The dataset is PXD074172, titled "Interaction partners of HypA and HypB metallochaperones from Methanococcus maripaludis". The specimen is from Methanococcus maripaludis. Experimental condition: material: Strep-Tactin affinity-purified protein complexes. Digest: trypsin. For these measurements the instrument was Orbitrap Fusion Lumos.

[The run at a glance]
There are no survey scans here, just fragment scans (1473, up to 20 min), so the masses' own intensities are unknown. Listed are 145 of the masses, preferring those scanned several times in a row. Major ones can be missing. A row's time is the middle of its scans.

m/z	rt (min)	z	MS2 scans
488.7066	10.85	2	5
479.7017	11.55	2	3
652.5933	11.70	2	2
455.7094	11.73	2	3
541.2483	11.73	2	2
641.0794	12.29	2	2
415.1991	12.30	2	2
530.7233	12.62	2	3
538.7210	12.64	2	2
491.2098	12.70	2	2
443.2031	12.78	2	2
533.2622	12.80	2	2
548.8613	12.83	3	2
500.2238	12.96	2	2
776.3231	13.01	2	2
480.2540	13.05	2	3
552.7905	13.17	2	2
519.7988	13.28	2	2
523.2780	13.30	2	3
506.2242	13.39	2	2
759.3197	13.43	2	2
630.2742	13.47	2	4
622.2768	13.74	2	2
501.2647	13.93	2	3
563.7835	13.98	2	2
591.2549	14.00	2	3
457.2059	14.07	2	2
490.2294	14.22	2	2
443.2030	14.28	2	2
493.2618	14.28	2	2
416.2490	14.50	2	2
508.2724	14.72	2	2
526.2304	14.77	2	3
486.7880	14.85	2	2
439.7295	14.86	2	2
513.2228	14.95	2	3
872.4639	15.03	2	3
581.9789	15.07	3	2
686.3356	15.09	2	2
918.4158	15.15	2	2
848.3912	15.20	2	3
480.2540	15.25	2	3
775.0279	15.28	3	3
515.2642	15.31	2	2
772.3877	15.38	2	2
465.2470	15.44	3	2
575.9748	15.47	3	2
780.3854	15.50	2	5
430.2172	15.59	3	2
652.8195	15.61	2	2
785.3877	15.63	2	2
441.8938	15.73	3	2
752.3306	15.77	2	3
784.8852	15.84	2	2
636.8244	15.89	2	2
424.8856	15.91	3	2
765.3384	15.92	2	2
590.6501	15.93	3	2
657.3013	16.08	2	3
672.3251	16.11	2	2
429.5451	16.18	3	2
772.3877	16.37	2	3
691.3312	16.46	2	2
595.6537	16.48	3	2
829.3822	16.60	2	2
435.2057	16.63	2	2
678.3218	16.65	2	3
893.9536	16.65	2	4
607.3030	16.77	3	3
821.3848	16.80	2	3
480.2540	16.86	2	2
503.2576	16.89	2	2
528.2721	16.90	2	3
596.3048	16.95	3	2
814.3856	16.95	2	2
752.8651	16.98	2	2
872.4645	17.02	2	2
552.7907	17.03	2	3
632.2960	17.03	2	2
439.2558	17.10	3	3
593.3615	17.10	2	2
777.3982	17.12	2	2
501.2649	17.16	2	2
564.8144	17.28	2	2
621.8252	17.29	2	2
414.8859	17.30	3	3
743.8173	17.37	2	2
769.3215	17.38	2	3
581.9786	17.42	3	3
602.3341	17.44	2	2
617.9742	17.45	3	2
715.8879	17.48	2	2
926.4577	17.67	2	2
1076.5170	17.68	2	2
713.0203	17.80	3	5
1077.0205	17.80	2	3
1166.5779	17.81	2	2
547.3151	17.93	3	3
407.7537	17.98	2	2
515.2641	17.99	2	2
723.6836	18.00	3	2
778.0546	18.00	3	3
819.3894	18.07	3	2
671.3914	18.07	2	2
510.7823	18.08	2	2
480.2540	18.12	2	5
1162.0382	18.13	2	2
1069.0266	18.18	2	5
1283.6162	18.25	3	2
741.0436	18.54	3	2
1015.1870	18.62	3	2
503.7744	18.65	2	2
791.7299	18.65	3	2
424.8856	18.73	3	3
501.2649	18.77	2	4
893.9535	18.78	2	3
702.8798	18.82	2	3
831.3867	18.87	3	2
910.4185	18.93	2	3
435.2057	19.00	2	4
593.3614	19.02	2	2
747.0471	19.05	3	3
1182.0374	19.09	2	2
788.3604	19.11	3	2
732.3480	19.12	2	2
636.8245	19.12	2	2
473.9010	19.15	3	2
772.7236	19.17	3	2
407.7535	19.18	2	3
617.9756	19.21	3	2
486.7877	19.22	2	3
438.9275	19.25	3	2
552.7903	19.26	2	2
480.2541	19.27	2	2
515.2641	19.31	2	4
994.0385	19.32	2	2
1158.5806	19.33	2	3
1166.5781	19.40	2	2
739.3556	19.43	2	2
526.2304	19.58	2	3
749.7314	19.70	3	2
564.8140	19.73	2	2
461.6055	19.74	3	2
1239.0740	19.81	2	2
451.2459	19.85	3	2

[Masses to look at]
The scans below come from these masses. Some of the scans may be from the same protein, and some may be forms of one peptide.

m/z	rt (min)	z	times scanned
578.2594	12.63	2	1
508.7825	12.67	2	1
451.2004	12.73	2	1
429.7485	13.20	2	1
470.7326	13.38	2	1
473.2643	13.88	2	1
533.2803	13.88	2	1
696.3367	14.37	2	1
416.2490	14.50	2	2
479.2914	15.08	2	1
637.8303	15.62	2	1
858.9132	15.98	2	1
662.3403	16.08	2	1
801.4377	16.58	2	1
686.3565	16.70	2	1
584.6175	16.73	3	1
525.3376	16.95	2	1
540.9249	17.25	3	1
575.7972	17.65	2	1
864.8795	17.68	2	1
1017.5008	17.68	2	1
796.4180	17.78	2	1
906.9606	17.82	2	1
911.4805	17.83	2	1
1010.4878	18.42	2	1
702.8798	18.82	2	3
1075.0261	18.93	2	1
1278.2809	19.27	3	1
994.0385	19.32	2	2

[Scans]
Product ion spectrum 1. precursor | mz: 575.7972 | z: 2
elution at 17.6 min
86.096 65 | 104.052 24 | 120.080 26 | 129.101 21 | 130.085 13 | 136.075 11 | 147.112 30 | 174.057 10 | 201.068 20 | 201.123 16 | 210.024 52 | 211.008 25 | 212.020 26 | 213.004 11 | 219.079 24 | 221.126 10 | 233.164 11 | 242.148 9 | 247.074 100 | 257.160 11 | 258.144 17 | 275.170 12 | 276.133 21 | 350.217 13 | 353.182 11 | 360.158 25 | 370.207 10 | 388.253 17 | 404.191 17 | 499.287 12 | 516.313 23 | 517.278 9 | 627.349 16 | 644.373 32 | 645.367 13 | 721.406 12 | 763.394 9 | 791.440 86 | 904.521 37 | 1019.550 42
Peak assignments:
147.112 y1
275.170 y2
388.253 y3
516.313 y4
644.373 y5
791.440 y6
904.521 y7
1019.550 y8
247.074 b2
360.158 b3
129.101 y1-H2O
130.085 y1-NH3
257.160 y2-H2O
258.144 y2-NH3
499.287 y4-NH3
627.349 y5-NH3
219.079 a2
242.148 internal-QL
276.133 internal-FQ
370.207 internal-QQL
404.191 internal-FQQ
517.278 internal-IFQQ
86.096 imm L/I
104.052 imm M
120.080 imm F
Proposed peptides:
1. MDIFQQLQK	secure

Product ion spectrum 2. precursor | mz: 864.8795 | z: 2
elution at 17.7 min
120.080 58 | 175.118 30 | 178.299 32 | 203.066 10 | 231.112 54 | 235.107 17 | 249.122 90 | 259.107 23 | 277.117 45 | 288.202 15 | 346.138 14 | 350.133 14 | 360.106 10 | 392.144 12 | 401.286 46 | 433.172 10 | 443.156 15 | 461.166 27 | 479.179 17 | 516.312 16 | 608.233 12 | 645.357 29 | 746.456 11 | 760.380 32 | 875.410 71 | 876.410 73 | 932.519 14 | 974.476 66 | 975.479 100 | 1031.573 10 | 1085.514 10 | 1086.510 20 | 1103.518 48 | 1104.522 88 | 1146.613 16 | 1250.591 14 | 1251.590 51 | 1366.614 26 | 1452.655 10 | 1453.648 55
Peak assignments:
175.118 y1
288.202 y2
401.286 y3
516.312 y4
645.357 y5
760.380 y6
875.410 y7
974.476 y8
1103.518 y9
1250.591 y10
1452.655 y12
277.117 b2
479.179 b4
1085.514 y9-H2O
259.107 b2-H2O
346.138 b3-H2O
461.166 b4-H2O
608.233 b5-H2O
249.122 a2
203.066 internal-SD
235.107 internal-FS
350.133 internal-FSD
392.144 internal-DFE
120.080 imm F
876.410 y7 isotope
Proposed peptides:
1. EFSDFEVDDEDILR	secure

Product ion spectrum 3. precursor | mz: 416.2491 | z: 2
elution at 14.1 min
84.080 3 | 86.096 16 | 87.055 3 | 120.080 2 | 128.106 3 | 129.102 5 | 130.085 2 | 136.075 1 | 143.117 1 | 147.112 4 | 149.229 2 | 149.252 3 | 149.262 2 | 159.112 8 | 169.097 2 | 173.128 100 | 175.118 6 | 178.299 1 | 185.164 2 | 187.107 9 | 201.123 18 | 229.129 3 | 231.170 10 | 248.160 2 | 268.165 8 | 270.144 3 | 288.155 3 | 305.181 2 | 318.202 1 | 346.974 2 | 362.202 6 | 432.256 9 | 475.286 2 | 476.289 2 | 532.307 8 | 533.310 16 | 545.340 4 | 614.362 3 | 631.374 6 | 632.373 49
Peak assignments:
147.112 y1
248.160 y2
305.181 y3
362.202 y4
475.286 y5
532.307 y6
631.374 y7
201.123 b2
129.102 y1-H2O
130.085 y1-NH3
288.155 y3-NH3
173.128 a2
84.080 imm K-NH3
86.096 imm L/I
Proposed peptides:
1. SLVGLGGTK	secure

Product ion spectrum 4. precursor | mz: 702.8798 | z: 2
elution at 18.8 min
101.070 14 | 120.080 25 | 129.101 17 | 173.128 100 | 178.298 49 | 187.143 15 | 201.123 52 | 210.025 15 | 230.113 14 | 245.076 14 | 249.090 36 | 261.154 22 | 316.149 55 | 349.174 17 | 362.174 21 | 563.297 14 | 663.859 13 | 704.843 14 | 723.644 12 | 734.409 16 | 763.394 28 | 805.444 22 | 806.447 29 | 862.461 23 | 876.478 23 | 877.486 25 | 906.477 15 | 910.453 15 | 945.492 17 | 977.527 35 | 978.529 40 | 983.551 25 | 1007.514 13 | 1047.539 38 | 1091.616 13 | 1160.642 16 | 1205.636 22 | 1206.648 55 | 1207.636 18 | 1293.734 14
Peak assignments: -
Proposed peptides: unassigned

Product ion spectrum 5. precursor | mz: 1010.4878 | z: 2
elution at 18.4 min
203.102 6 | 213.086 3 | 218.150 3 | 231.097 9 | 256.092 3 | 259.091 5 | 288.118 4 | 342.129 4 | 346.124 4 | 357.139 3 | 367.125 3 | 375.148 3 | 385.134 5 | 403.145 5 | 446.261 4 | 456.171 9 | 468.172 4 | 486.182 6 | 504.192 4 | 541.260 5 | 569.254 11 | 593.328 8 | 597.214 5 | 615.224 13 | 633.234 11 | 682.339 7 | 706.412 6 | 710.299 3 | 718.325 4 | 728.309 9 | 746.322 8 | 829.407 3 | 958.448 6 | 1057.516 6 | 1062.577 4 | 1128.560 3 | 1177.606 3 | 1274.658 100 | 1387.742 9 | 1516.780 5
Peak assignments:
218.150 y2
446.261 y4
593.328 y5
706.412 y6
1062.577 y9
1177.606 y10
1274.658 y11
1387.742 y12
1516.780 y13
231.097 b2
288.118 b3
375.148 b4
504.192 b5
633.234 b6
746.322 b7
213.086 b2-H2O
357.139 b4-H2O
486.182 b5-H2O
615.224 b6-H2O
728.309 b7-H2O
203.102 a2
718.325 a7
259.091 internal-EE
342.129 internal-PDE
346.124 internal-SEE
403.145 internal-EGSE
456.171 internal-PDEN
569.254 internal-PDENI
682.339 internal-PDENIL
Proposed peptides:
1. TEGSEEIPDENILFEVAK	secure

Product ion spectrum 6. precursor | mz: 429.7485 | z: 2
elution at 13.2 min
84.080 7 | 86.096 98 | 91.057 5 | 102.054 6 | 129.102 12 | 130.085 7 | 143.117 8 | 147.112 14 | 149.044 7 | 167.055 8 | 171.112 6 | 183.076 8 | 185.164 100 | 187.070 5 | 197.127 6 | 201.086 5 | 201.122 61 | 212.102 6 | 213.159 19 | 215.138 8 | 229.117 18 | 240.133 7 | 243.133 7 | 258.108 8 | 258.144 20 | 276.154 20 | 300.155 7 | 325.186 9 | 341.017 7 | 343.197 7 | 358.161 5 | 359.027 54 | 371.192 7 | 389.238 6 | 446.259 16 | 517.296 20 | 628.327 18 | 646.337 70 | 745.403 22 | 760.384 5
Peak assignments:
147.112 y1
276.154 y2
389.238 y3
446.259 y4
517.296 y5
646.337 y6
745.403 y7
213.159 b2
129.102 y1-H2O
130.085 y1-NH3
258.144 y2-H2O
628.327 y6-H2O
185.164 a2
143.117 internal-GL-CO
171.112 internal-GL
183.076 internal-EA-H2O
201.086 internal-EA
201.122 internal-VE-CO
215.138 internal-LE-CO
229.117 internal-VE
243.133 internal-LE
258.108 internal-EAG
300.155 internal-VEA
371.192 internal-EAGL
84.080 imm K-NH3
86.096 imm L/I
102.054 imm E
Proposed peptides:
1. LVEAGLEK	secure

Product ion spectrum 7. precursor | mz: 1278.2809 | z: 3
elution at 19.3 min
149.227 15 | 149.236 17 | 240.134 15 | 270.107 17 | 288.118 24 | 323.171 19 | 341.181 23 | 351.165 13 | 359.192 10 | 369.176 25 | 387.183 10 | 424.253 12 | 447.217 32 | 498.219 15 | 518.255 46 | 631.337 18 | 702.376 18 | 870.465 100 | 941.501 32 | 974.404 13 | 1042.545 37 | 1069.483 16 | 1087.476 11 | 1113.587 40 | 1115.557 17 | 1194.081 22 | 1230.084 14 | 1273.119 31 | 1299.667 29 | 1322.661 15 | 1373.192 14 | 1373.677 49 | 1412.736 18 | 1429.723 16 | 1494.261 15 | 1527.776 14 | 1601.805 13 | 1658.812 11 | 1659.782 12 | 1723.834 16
Peak assignments: -
Proposed peptides: not identified

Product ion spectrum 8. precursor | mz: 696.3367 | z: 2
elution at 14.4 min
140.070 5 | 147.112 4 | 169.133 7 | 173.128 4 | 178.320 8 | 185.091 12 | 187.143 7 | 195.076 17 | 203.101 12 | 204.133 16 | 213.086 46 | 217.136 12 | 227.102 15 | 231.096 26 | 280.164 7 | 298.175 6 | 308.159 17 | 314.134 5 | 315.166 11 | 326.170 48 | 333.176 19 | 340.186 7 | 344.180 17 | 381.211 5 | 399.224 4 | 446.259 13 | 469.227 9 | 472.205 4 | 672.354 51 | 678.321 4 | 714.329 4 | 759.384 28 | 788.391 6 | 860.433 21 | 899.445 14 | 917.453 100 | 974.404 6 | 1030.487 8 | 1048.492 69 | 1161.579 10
Peak assignments:
147.112 y1
204.133 y2
333.176 y3
446.259 y4
672.354 y6
759.384 y7
860.433 y8
917.453 y9
1048.492 y10
1161.579 y11
231.096 b2
344.180 b3
315.166 y3-H2O
899.445 y9-H2O
1030.487 y10-H2O
213.086 b2-H2O
326.170 b3-H2O
203.101 a2
185.091 internal-SP
227.102 internal-PE
314.134 internal-SPE
340.186 internal-PEI
469.227 internal-PEIE
Proposed peptides:
1. ETIMGTSPEIEGK	secure

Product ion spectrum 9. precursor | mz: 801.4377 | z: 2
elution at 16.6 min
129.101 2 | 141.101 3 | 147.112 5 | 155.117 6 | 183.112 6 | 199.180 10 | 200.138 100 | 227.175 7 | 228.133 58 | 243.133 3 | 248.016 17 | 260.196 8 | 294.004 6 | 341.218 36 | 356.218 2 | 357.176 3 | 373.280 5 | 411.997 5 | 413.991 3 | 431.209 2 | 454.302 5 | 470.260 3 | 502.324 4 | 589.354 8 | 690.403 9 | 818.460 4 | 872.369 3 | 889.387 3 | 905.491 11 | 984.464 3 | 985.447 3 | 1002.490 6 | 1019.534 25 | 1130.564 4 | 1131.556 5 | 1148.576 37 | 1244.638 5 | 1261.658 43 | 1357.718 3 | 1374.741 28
Peak assignments:
147.112 y1
260.196 y2
373.280 y3
502.324 y4
589.354 y5
690.403 y6
818.460 y7
905.491 y8
1019.534 y9
1148.576 y10
1261.658 y11
1374.741 y12
228.133 b2
341.218 b3
454.302 b4
129.101 y1-H2O
1130.564 y10-H2O
1131.556 y10-NH3
1244.638 y11-NH3
1357.718 y12-NH3
200.138 a2
199.180 internal-II-CO
227.175 internal-II
243.133 internal-LE
356.218 internal-ILE
357.176 internal-LEN
431.209 internal-TSEI
470.260 internal-ILEN
Proposed peptides:
1. NIILENSQTSEILK	secure

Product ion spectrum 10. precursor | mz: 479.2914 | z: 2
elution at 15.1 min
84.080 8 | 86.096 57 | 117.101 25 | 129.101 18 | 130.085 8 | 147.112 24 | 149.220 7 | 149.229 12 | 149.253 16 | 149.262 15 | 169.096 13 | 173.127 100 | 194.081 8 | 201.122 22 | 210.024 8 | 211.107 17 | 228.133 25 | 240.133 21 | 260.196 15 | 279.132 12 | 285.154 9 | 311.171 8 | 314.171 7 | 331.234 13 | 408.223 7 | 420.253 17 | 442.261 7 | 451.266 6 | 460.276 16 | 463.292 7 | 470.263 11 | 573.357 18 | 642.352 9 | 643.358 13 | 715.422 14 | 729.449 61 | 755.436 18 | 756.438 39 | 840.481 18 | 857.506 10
Peak assignments:
147.112 y1
260.196 y2
331.234 y3
460.276 y4
573.357 y5
729.449 y7
857.506 y8
228.133 b2
285.154 b3
129.101 y1-H2O
130.085 y1-NH3
442.261 y4-H2O
840.481 y8-NH3
420.253 y8-H2O++
211.107 b2-NH3
314.171 internal-IEA
84.080 imm K-NH3
86.096 imm L/I
Proposed peptides:
1. VQGVIEALK selected as M+1	secure

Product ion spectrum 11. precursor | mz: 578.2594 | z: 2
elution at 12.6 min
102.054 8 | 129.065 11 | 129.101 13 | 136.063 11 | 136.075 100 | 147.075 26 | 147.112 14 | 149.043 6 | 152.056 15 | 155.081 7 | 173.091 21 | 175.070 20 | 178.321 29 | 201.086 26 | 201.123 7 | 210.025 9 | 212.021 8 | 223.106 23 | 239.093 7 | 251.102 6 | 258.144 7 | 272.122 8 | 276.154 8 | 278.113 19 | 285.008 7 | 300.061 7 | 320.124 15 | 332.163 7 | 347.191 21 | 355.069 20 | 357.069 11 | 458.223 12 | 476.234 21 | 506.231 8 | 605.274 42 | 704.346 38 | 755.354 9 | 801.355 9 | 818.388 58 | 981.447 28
Peak assignments:
147.112 y1
276.154 y2
347.191 y3
476.234 y4
605.274 y5
704.346 y6
818.388 y7
981.447 y8
175.070 b2
129.101 y1-H2O
258.144 y2-H2O
458.223 y4-H2O
801.355 y7-NH3
320.124 b3-H2O
147.075 a2
173.091 internal-EA-CO
201.086 internal-EA
223.106 internal-SY-CO
251.102 internal-SY
278.113 internal-YN
102.054 imm E
136.075 imm Y
Proposed peptides:
1. SSYNVEEAEK	secure

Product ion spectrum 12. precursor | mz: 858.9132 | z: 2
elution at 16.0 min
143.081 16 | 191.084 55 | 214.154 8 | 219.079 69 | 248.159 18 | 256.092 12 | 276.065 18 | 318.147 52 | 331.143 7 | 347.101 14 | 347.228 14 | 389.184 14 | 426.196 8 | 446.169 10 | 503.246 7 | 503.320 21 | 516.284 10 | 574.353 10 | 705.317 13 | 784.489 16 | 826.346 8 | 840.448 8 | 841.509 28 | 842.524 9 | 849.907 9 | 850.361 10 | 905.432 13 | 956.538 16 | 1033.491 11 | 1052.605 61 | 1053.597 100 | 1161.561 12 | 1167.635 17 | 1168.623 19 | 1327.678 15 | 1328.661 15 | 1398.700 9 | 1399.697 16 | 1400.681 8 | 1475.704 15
Peak assignments:
248.159 y2
347.228 y3
503.320 y5
574.353 y6
784.489 y8
841.509 y9
956.538 y10
1053.597 y11
1168.623 y12
1328.661 y13
1399.697 y14
219.079 b2
318.147 b3
389.184 b4
191.084 a2
849.907 p-H2O++
276.065 internal-C[Carbamidomethyl]D
331.143 internal-VAC[Carbamidomethyl]
347.101 internal-AC[Carbamidomethyl]D
446.169 internal-VAC[Carbamidomethyl]D
Proposed peptides:
1. SMVAC[Carbamidomethyl]DPN[Deamidated]GPLAGVVTK	secure

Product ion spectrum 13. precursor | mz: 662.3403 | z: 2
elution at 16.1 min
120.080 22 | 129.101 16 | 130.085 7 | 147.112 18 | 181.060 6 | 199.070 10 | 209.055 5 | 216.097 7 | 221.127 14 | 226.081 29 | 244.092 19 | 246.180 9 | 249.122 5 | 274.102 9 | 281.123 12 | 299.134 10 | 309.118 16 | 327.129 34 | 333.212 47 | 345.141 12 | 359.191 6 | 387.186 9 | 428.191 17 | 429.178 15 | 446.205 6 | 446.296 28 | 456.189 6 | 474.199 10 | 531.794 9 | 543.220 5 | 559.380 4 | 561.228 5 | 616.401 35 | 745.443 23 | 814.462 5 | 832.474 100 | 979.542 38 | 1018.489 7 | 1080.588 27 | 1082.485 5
Peak assignments:
147.112 y1
246.180 y2
333.212 y3
446.296 y4
559.380 y5
616.401 y6
745.443 y7
832.474 y8
979.542 y9
1080.588 y10
244.092 b2
345.141 b3
129.101 y1-H2O
130.085 y1-NH3
814.462 y8-H2O
531.794 y10-H2O++
226.081 b2-H2O
327.129 b3-H2O
474.199 b4-H2O
561.228 b5-H2O
216.097 a2
221.127 internal-TF-CO
249.122 internal-TF
274.102 internal-SEG
387.186 internal-SEGI
120.080 imm F
Proposed peptides:
1. ENTFSEGIISVK	secure

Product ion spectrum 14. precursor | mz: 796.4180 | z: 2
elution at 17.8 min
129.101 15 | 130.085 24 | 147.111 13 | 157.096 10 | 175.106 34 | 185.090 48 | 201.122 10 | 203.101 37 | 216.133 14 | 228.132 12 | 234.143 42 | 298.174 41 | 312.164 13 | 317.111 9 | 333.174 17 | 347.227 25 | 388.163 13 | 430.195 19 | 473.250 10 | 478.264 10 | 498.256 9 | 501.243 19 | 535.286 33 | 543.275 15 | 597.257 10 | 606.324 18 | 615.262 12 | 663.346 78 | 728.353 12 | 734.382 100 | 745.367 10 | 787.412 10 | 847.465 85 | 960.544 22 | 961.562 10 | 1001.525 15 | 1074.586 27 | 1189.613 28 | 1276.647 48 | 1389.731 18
Peak assignments:
147.111 y1
234.143 y2
347.227 y3
478.264 y4
535.286 y5
606.324 y6
663.346 y7
734.382 y8
847.465 y9
960.544 y10
1074.586 y11
1189.613 y12
1276.647 y13
1389.731 y14
203.101 b2
745.367 b7
129.101 y1-H2O
130.085 y1-NH3
216.133 y2-H2O
185.090 b2-H2O
298.174 b3-H2O
615.262 b6-NH3
175.106 a2
787.412 p-H2O++
201.122 internal-LS
228.132 internal-NL
Proposed peptides:
1. TTLSDNLLAGAGMISK	secure

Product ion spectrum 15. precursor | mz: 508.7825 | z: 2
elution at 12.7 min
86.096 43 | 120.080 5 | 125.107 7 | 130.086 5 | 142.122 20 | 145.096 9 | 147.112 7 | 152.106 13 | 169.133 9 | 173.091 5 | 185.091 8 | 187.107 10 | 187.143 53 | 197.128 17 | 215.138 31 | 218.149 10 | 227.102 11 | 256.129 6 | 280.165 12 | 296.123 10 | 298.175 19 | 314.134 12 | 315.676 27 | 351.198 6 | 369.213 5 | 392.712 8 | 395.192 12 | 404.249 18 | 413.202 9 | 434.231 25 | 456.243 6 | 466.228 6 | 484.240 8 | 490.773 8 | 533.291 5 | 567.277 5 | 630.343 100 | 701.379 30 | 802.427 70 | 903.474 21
Peak assignments:
147.112 y1
218.149 y2
404.249 y4
533.291 y5
630.343 y6
315.676 y6++
701.379 y7
802.427 y8
903.474 y9
215.138 b2
130.086 y1-NH3
392.712 y8-H2O++
197.128 b2-H2O
298.175 b3-H2O
369.213 b4-H2O
187.143 a2
145.096 internal-TA-CO
173.091 internal-TA
187.107 internal-SV
227.102 internal-PE
296.123 internal-PES-H2O
314.134 internal-PES
413.202 internal-PESV
484.240 internal-PESVA
86.096 imm L/I
Proposed peptides:
1. LTTAPESVAK	secure

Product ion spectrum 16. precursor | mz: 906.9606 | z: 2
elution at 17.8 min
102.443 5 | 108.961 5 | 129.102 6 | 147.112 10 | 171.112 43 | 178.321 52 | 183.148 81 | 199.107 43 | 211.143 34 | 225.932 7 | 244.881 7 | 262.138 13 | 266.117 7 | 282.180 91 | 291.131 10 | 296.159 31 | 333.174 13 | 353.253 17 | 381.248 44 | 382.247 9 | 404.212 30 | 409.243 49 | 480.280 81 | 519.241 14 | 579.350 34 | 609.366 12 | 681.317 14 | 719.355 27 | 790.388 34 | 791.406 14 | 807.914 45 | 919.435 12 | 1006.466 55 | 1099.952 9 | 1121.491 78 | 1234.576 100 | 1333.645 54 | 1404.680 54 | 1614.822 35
Peak assignments: -
Proposed peptides: no reliable match

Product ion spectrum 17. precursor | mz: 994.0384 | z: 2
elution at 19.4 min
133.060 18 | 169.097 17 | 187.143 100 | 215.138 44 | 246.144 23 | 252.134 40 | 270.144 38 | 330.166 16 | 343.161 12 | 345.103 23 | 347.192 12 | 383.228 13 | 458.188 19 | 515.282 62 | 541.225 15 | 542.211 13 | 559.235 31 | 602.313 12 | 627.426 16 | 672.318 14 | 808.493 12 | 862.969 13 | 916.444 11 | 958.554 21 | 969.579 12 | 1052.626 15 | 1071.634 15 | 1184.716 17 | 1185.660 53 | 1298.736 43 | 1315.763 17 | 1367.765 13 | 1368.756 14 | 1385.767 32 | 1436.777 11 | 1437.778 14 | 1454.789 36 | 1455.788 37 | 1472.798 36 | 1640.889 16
Peak assignments: -
Proposed peptides: no peptide assigned

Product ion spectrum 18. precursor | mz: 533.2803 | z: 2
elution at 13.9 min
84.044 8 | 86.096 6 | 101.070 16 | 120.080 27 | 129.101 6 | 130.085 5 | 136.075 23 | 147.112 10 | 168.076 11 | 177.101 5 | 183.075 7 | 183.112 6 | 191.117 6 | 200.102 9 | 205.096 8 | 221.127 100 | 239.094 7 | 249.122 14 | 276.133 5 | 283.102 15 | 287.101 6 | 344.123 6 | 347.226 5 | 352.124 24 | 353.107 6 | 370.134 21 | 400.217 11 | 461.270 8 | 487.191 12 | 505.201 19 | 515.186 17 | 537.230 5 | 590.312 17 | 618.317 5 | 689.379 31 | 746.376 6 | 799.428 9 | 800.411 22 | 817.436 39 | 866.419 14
Peak assignments:
147.112 y1
347.226 y3
461.270 y4
590.312 y5
689.379 y6
817.436 y7
249.122 b2
129.101 y1-H2O
130.085 y1-NH3
799.428 y7-H2O
800.411 y7-NH3
400.217 y7-H2O++
221.127 a2
276.133 internal-FQ
84.044 imm E-H2O
101.070 imm Q
120.080 imm F
Proposed peptides:
1. TFQVENTVK	secure

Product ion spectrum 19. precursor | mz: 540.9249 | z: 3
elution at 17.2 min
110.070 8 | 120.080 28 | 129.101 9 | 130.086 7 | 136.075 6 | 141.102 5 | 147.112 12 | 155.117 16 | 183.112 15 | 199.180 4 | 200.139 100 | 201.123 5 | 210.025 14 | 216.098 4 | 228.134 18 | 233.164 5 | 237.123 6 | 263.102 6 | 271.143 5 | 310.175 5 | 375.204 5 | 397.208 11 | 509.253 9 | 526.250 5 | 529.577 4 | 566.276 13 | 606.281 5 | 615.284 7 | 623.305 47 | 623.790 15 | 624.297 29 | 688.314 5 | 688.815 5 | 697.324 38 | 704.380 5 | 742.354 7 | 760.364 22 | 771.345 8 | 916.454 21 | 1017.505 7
Peak assignments:
147.112 y1
310.175 y2
397.208 y3
526.250 y4
623.305 y5
760.364 y6
916.454 y8
1017.505 y9
509.253 y9++
566.276 y10++
623.790 y11++
697.324 y12++
228.134 b2
375.204 b3
129.101 y1-H2O
130.086 y1-NH3
606.281 y5-NH3
742.354 y6-H2O
615.284 y11-NH3++
688.314 y12-H2O++
688.815 y12-NH3++
200.139 a2
216.098 internal-NT
263.102 internal-FD
110.070 imm H
120.080 imm F
136.075 imm Y
Proposed peptides:
1. NLFDNTGVHPESYK	secure

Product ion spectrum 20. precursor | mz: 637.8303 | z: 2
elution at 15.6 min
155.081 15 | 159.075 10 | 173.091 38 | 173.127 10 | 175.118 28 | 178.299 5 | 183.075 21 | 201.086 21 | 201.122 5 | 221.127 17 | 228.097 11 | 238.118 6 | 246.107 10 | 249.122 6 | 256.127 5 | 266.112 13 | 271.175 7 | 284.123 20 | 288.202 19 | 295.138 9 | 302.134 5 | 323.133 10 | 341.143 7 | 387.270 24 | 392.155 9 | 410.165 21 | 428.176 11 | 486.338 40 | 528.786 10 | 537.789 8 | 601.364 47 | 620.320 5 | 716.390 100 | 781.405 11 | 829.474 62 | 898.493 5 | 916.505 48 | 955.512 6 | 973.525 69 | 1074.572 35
Peak assignments:
175.118 y1
288.202 y2
387.270 y3
486.338 y4
601.364 y5
716.390 y6
829.474 y7
916.505 y8
973.525 y9
1074.572 y10
537.789 y10++
201.086 b2
302.134 b3
271.175 y2-NH3
898.493 y8-H2O
955.512 y9-H2O
528.786 y10-H2O++
183.075 b2-H2O
284.123 b3-H2O
341.143 b4-H2O
428.176 b5-H2O
173.091 a2
159.075 internal-TG
173.127 internal-SL-CO
201.122 internal-SL
228.097 internal-TGS-H2O
246.107 internal-TGS
Proposed peptides:
1. EATGSLDDVVLR	secure

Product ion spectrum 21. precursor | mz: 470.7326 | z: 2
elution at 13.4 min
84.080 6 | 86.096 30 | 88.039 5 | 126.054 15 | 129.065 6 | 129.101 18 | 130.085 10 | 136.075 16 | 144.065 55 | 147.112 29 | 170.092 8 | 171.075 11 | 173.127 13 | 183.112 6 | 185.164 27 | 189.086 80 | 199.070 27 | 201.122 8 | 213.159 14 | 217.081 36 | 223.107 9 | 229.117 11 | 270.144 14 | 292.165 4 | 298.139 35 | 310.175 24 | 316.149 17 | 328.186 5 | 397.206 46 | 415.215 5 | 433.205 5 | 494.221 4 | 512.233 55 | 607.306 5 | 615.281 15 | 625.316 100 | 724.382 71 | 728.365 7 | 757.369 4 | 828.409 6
Peak assignments:
147.112 y1
310.175 y2
397.206 y3
512.233 y4
625.316 y5
724.382 y6
217.081 b2
316.149 b3
129.101 y1-H2O
130.085 y1-NH3
292.165 y2-H2O
494.221 y4-H2O
607.306 y5-H2O
199.070 b2-H2O
298.139 b3-H2O
88.039 a1
189.086 a2
173.127 internal-TV-CO
183.112 internal-TV-H2O
185.164 internal-VI-CO
201.122 internal-TV
213.159 internal-VI
229.117 internal-ID
328.186 internal-VID
415.215 internal-VIDS
84.080 imm K-NH3
86.096 imm L/I
136.075 imm Y
Proposed peptides:
1. DTVIDSYK	secure

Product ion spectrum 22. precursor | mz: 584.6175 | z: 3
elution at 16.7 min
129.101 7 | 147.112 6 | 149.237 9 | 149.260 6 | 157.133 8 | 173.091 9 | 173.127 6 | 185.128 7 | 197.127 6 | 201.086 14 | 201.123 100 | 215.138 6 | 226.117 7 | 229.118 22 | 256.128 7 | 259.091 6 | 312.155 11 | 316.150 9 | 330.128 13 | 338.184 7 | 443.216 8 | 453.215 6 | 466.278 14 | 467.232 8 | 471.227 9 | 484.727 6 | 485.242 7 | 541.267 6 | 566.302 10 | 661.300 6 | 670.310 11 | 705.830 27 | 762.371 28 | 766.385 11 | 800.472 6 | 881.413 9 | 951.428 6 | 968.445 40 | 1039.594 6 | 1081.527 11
Peak assignments:
147.112 y1
466.278 y3
766.385 y6
881.413 y7
968.445 y8
484.727 y8++
1081.527 y9
541.267 y9++
670.310 y11++
705.830 y12++
762.371 y13++
229.118 b2
129.101 y1-H2O
661.300 y11-H2O++
201.123 a2
157.133 internal-IA-CO
173.091 internal-AE-CO
185.128 internal-IA
201.086 internal-AE
259.091 internal-EE
316.150 internal-ISD
330.128 internal-AEE
443.216 internal-IAEE
Proposed peptides:
1. DIIAEEISDNADYRK	secure

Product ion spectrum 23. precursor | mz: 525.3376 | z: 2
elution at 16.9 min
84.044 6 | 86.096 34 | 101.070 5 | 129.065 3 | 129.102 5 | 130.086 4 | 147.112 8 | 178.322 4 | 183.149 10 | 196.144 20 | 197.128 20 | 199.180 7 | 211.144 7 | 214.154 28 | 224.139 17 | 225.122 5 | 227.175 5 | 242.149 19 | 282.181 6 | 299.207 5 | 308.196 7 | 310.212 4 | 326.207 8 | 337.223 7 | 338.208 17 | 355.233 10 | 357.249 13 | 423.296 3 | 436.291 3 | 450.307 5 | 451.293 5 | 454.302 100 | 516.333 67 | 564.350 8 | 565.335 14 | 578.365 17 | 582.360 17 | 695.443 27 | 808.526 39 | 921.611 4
Peak assignments:
147.112 y1
357.249 y3
454.302 y4
582.360 y5
695.443 y6
808.526 y7
921.611 y8
242.149 b2
355.233 b3
129.102 y1-H2O
130.086 y1-NH3
436.291 y4-H2O
565.335 y5-NH3
224.139 b2-H2O
225.122 b2-NH3
337.223 b3-H2O
338.208 b3-NH3
450.307 b4-H2O
451.293 b4-NH3
578.365 b5-H2O
101.070 a1
214.154 a2
516.333 p-H2O++
183.149 internal-PI-CO
199.180 internal-LL-CO
211.144 internal-PI
227.175 internal-LL
308.196 internal-PPI
84.044 imm Q-NH3
86.096 imm L/I
Proposed peptides:
1. QLLLQPPIK	secure

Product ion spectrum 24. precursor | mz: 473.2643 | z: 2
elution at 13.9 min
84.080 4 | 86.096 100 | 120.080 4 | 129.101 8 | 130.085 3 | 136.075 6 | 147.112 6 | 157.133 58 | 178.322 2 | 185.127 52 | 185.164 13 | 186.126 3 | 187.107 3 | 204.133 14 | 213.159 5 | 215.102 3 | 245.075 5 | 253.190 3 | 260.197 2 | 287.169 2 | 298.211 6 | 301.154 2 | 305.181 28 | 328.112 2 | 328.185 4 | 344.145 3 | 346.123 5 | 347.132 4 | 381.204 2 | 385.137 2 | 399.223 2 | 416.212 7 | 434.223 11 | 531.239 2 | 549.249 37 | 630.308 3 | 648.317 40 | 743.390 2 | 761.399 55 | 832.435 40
Peak assignments:
147.112 y1
204.133 y2
305.181 y3
434.223 y4
549.249 y5
648.317 y6
761.399 y7
381.204 y7++
832.435 y8
185.127 b2
298.211 b3
129.101 y1-H2O
130.085 y1-NH3
187.107 y2-NH3
287.169 y3-H2O
416.212 y4-H2O
531.239 y5-H2O
630.308 y6-H2O
743.390 y7-H2O
157.133 a2
185.164 internal-LV-CO
213.159 internal-LV
215.102 internal-VD
245.075 internal-DE
328.112 internal-DET-H2O
328.185 internal-LVD
344.145 internal-VDE
346.123 internal-DET
399.223 internal-ALVD
84.080 imm K-NH3
86.096 imm L/I
Proposed peptides:
1. IALVDETGK	secure

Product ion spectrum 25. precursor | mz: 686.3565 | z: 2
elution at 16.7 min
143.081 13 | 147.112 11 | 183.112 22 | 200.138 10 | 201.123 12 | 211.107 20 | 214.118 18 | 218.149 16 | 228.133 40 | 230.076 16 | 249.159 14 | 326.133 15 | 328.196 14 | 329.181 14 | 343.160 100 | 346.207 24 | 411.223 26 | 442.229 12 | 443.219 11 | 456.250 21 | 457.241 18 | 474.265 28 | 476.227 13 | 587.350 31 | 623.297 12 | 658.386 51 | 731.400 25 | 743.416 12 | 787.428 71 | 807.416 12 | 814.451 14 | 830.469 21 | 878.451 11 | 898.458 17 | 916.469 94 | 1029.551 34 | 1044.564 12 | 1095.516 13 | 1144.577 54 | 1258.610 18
Peak assignments:
147.112 y1
218.149 y2
346.207 y3
474.265 y4
587.350 y5
658.386 y6
787.428 y7
916.469 y8
1029.551 y9
1144.577 y10
1258.610 y11
228.133 b2
343.160 b3
201.123 y2-NH3
328.196 y3-H2O
329.181 y3-NH3
457.241 y4-NH3
211.107 b2-NH3
326.133 b3-NH3
200.138 a2
230.076 internal-ND
442.229 internal-EALQ
Proposed peptides:
1. LNDLEEALQQAK	secure

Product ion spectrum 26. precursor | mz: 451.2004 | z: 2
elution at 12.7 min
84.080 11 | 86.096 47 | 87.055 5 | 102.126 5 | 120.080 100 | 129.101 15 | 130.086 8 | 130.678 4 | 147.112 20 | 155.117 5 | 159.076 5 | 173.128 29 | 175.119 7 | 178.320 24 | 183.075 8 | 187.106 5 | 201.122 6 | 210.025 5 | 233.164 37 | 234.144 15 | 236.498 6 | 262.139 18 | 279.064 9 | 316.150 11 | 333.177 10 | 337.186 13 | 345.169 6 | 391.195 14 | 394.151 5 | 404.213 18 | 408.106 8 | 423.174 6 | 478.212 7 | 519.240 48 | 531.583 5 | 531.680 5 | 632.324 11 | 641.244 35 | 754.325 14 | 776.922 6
Peak assignments: -
Proposed peptides: no reliable match

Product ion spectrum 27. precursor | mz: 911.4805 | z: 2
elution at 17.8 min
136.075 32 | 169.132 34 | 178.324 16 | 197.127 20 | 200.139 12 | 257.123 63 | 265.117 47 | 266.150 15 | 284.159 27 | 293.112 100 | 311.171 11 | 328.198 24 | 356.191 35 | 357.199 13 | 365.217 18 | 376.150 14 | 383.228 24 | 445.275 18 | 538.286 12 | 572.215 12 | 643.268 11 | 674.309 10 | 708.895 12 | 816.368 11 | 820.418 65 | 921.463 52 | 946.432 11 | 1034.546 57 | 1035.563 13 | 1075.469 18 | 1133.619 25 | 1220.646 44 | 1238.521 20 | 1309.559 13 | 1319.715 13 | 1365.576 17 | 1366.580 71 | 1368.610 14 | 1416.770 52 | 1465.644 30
Peak assignments:
445.275 y4
820.418 y7
921.463 y8
1034.546 y9
1133.619 y10
1220.646 y11
1319.715 y12
1416.770 y13
293.112 b2
265.117 a2
169.132 internal-PV-CO
197.127 internal-PV
266.150 internal-PVS-H2O
284.159 internal-PVS
376.150 internal-PYD
383.228 internal-PVSV
674.309 internal-PYDAQV
136.075 imm Y
Proposed peptides:
1. YEIPVSVITPYDAQVK	secure

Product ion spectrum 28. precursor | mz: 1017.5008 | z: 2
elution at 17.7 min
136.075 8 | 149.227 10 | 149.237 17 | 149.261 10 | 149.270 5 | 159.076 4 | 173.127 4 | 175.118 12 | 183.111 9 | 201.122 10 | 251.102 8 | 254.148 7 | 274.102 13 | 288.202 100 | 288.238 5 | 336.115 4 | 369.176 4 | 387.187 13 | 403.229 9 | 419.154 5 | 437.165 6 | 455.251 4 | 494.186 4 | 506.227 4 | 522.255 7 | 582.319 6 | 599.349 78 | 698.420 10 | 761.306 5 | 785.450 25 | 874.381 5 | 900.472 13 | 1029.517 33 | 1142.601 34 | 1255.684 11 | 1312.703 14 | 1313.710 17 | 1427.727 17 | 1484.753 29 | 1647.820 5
Peak assignments:
175.118 y1
288.202 y2
403.229 y3
599.349 y5
698.420 y6
785.450 y7
900.472 y8
1029.517 y9
1142.601 y10
1255.684 y11
1312.703 y12
1427.727 y13
1484.753 y14
1647.820 y15
201.122 b2
387.187 b4
582.319 y5-NH3
183.111 b2-H2O
254.148 b3-H2O
369.176 b4-H2O
761.306 b8-H2O
874.381 b9-H2O
173.127 a2
159.076 internal-SA
274.102 internal-SAD
336.115 internal-DYG
437.165 internal-SADY
136.075 imm Y
1313.710 y12 isotope
Proposed peptides:
1. LSADYGN[Deamidated]GLIEDSVPVDLR	secure

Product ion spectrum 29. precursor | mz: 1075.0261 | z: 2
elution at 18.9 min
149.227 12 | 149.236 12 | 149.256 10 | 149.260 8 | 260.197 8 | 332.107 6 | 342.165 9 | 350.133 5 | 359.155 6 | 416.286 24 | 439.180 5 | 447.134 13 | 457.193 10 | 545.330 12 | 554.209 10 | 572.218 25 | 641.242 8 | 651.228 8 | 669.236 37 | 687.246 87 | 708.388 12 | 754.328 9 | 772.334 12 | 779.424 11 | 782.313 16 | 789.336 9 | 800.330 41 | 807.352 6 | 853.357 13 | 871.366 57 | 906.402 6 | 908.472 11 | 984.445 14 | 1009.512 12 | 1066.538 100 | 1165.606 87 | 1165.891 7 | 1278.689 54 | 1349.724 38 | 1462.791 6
Peak assignments: -
Proposed peptides: unidentified

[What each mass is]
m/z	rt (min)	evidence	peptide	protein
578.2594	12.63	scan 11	SSYNVEEAEK	Putative DNA helicase (A0A7J9PEK3)
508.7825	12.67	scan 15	LTTAPESVAK	rqcH
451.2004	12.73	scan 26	not assigned	-
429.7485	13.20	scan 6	LVEAGLEK	fusA
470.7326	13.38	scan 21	DTVIDSYK	RNA binding S1 (Q6LY64)
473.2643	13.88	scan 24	IALVDETGK	RNA binding S1 (Q6LY64)
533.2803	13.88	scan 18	TFQVENTVK	RNA binding S1 (Q6LY64)
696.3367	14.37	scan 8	ETIMGTSPEIEGK	fusA
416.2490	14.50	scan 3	SLVGLGGTK	KRT2 of Homo sapiens (or a close relative), a contaminant
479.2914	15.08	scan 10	VQGVIEALK selected as M+1	rqcH
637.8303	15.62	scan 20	EATGSLDDVVLR	RNA binding S1 (Q6LY64)
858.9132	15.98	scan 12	SMVAC[Carbamidomethyl]DPN[Deamidated]GPLAGVVTK	fusA
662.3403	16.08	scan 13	ENTFSEGIISVK	RNA binding S1 (Q6LY64)
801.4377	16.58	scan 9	NIILENSQTSEILK	RNA binding S1 (Q6LY64)
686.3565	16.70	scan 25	LNDLEEALQQAK	KRT2 of Homo sapiens (or a close relative), a contaminant
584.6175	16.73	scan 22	DIIAEEISDNADYRK	RNA binding S1 (Q6LY64)
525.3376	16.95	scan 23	QLLLQPPIK	RNA binding S1 (Q6LY64)
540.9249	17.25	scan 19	NLFDNTGVHPESYK	RNA binding S1 (Q6LY64)
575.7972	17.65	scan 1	MDIFQQLQK	RNA binding S1 (Q6LY64)
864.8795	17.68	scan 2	EFSDFEVDDEDILR	rqcH
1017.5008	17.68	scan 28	LSADYGN[Deamidated]GLIEDSVPVDLR	rqcH
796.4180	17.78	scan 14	TTLSDNLLAGAGMISK	fusA
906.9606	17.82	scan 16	not assigned	-
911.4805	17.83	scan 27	YEIPVSVITPYDAQVK	Putative DNA helicase (A0A7J9PEK3)
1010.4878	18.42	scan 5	TEGSEEIPDENILFEVAK	rqcH
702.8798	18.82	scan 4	not assigned	-
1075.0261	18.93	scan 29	not assigned	-
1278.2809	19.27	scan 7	not assigned	-
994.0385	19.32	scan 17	not assigned	-

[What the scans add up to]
- Scans 1, 9, 13, 18, 19, 20, 21, 22, 23 and 24: 10 peptides of RNA binding S1 (MMP1127, Q6LY64). These scans cover residues 1-9, 15-23, 40-51, 162-176, 180-191, 249-270, 303-311, 328-336 and 548-561 of its 713 residues.
- Scans 2, 5, 10, 15 and 28: 5 peptides of Archaeal Rqc2 homolog aRqcH (rqcH, Q6LYG3). These scans cover residues 397-415, 436-444, 533-550, 620-629 and 655-668 of its 680 residues.
- Scans 3 and 25: 2 peptides of Keratin, type II cytoskeletal 2 epidermal (KRT2, P35908, Homo sapiens), a common contaminant. These scans cover residues 62-70 and 442-453 of its 639 residues.
- Scans 6, 8, 12 and 14: 4 peptides of Elongation factor 2 (fusA, Q6LXI2). These scans cover residues 35-50, 282-298, 471-483 and 528-535 of its 727 residues.
- Scans 11 and 27: 2 peptides of Putative DNA helicase (HNP90_000411, A0A7J9PEK3). These scans cover residues 515-524 and 535-550 of its 633 residues.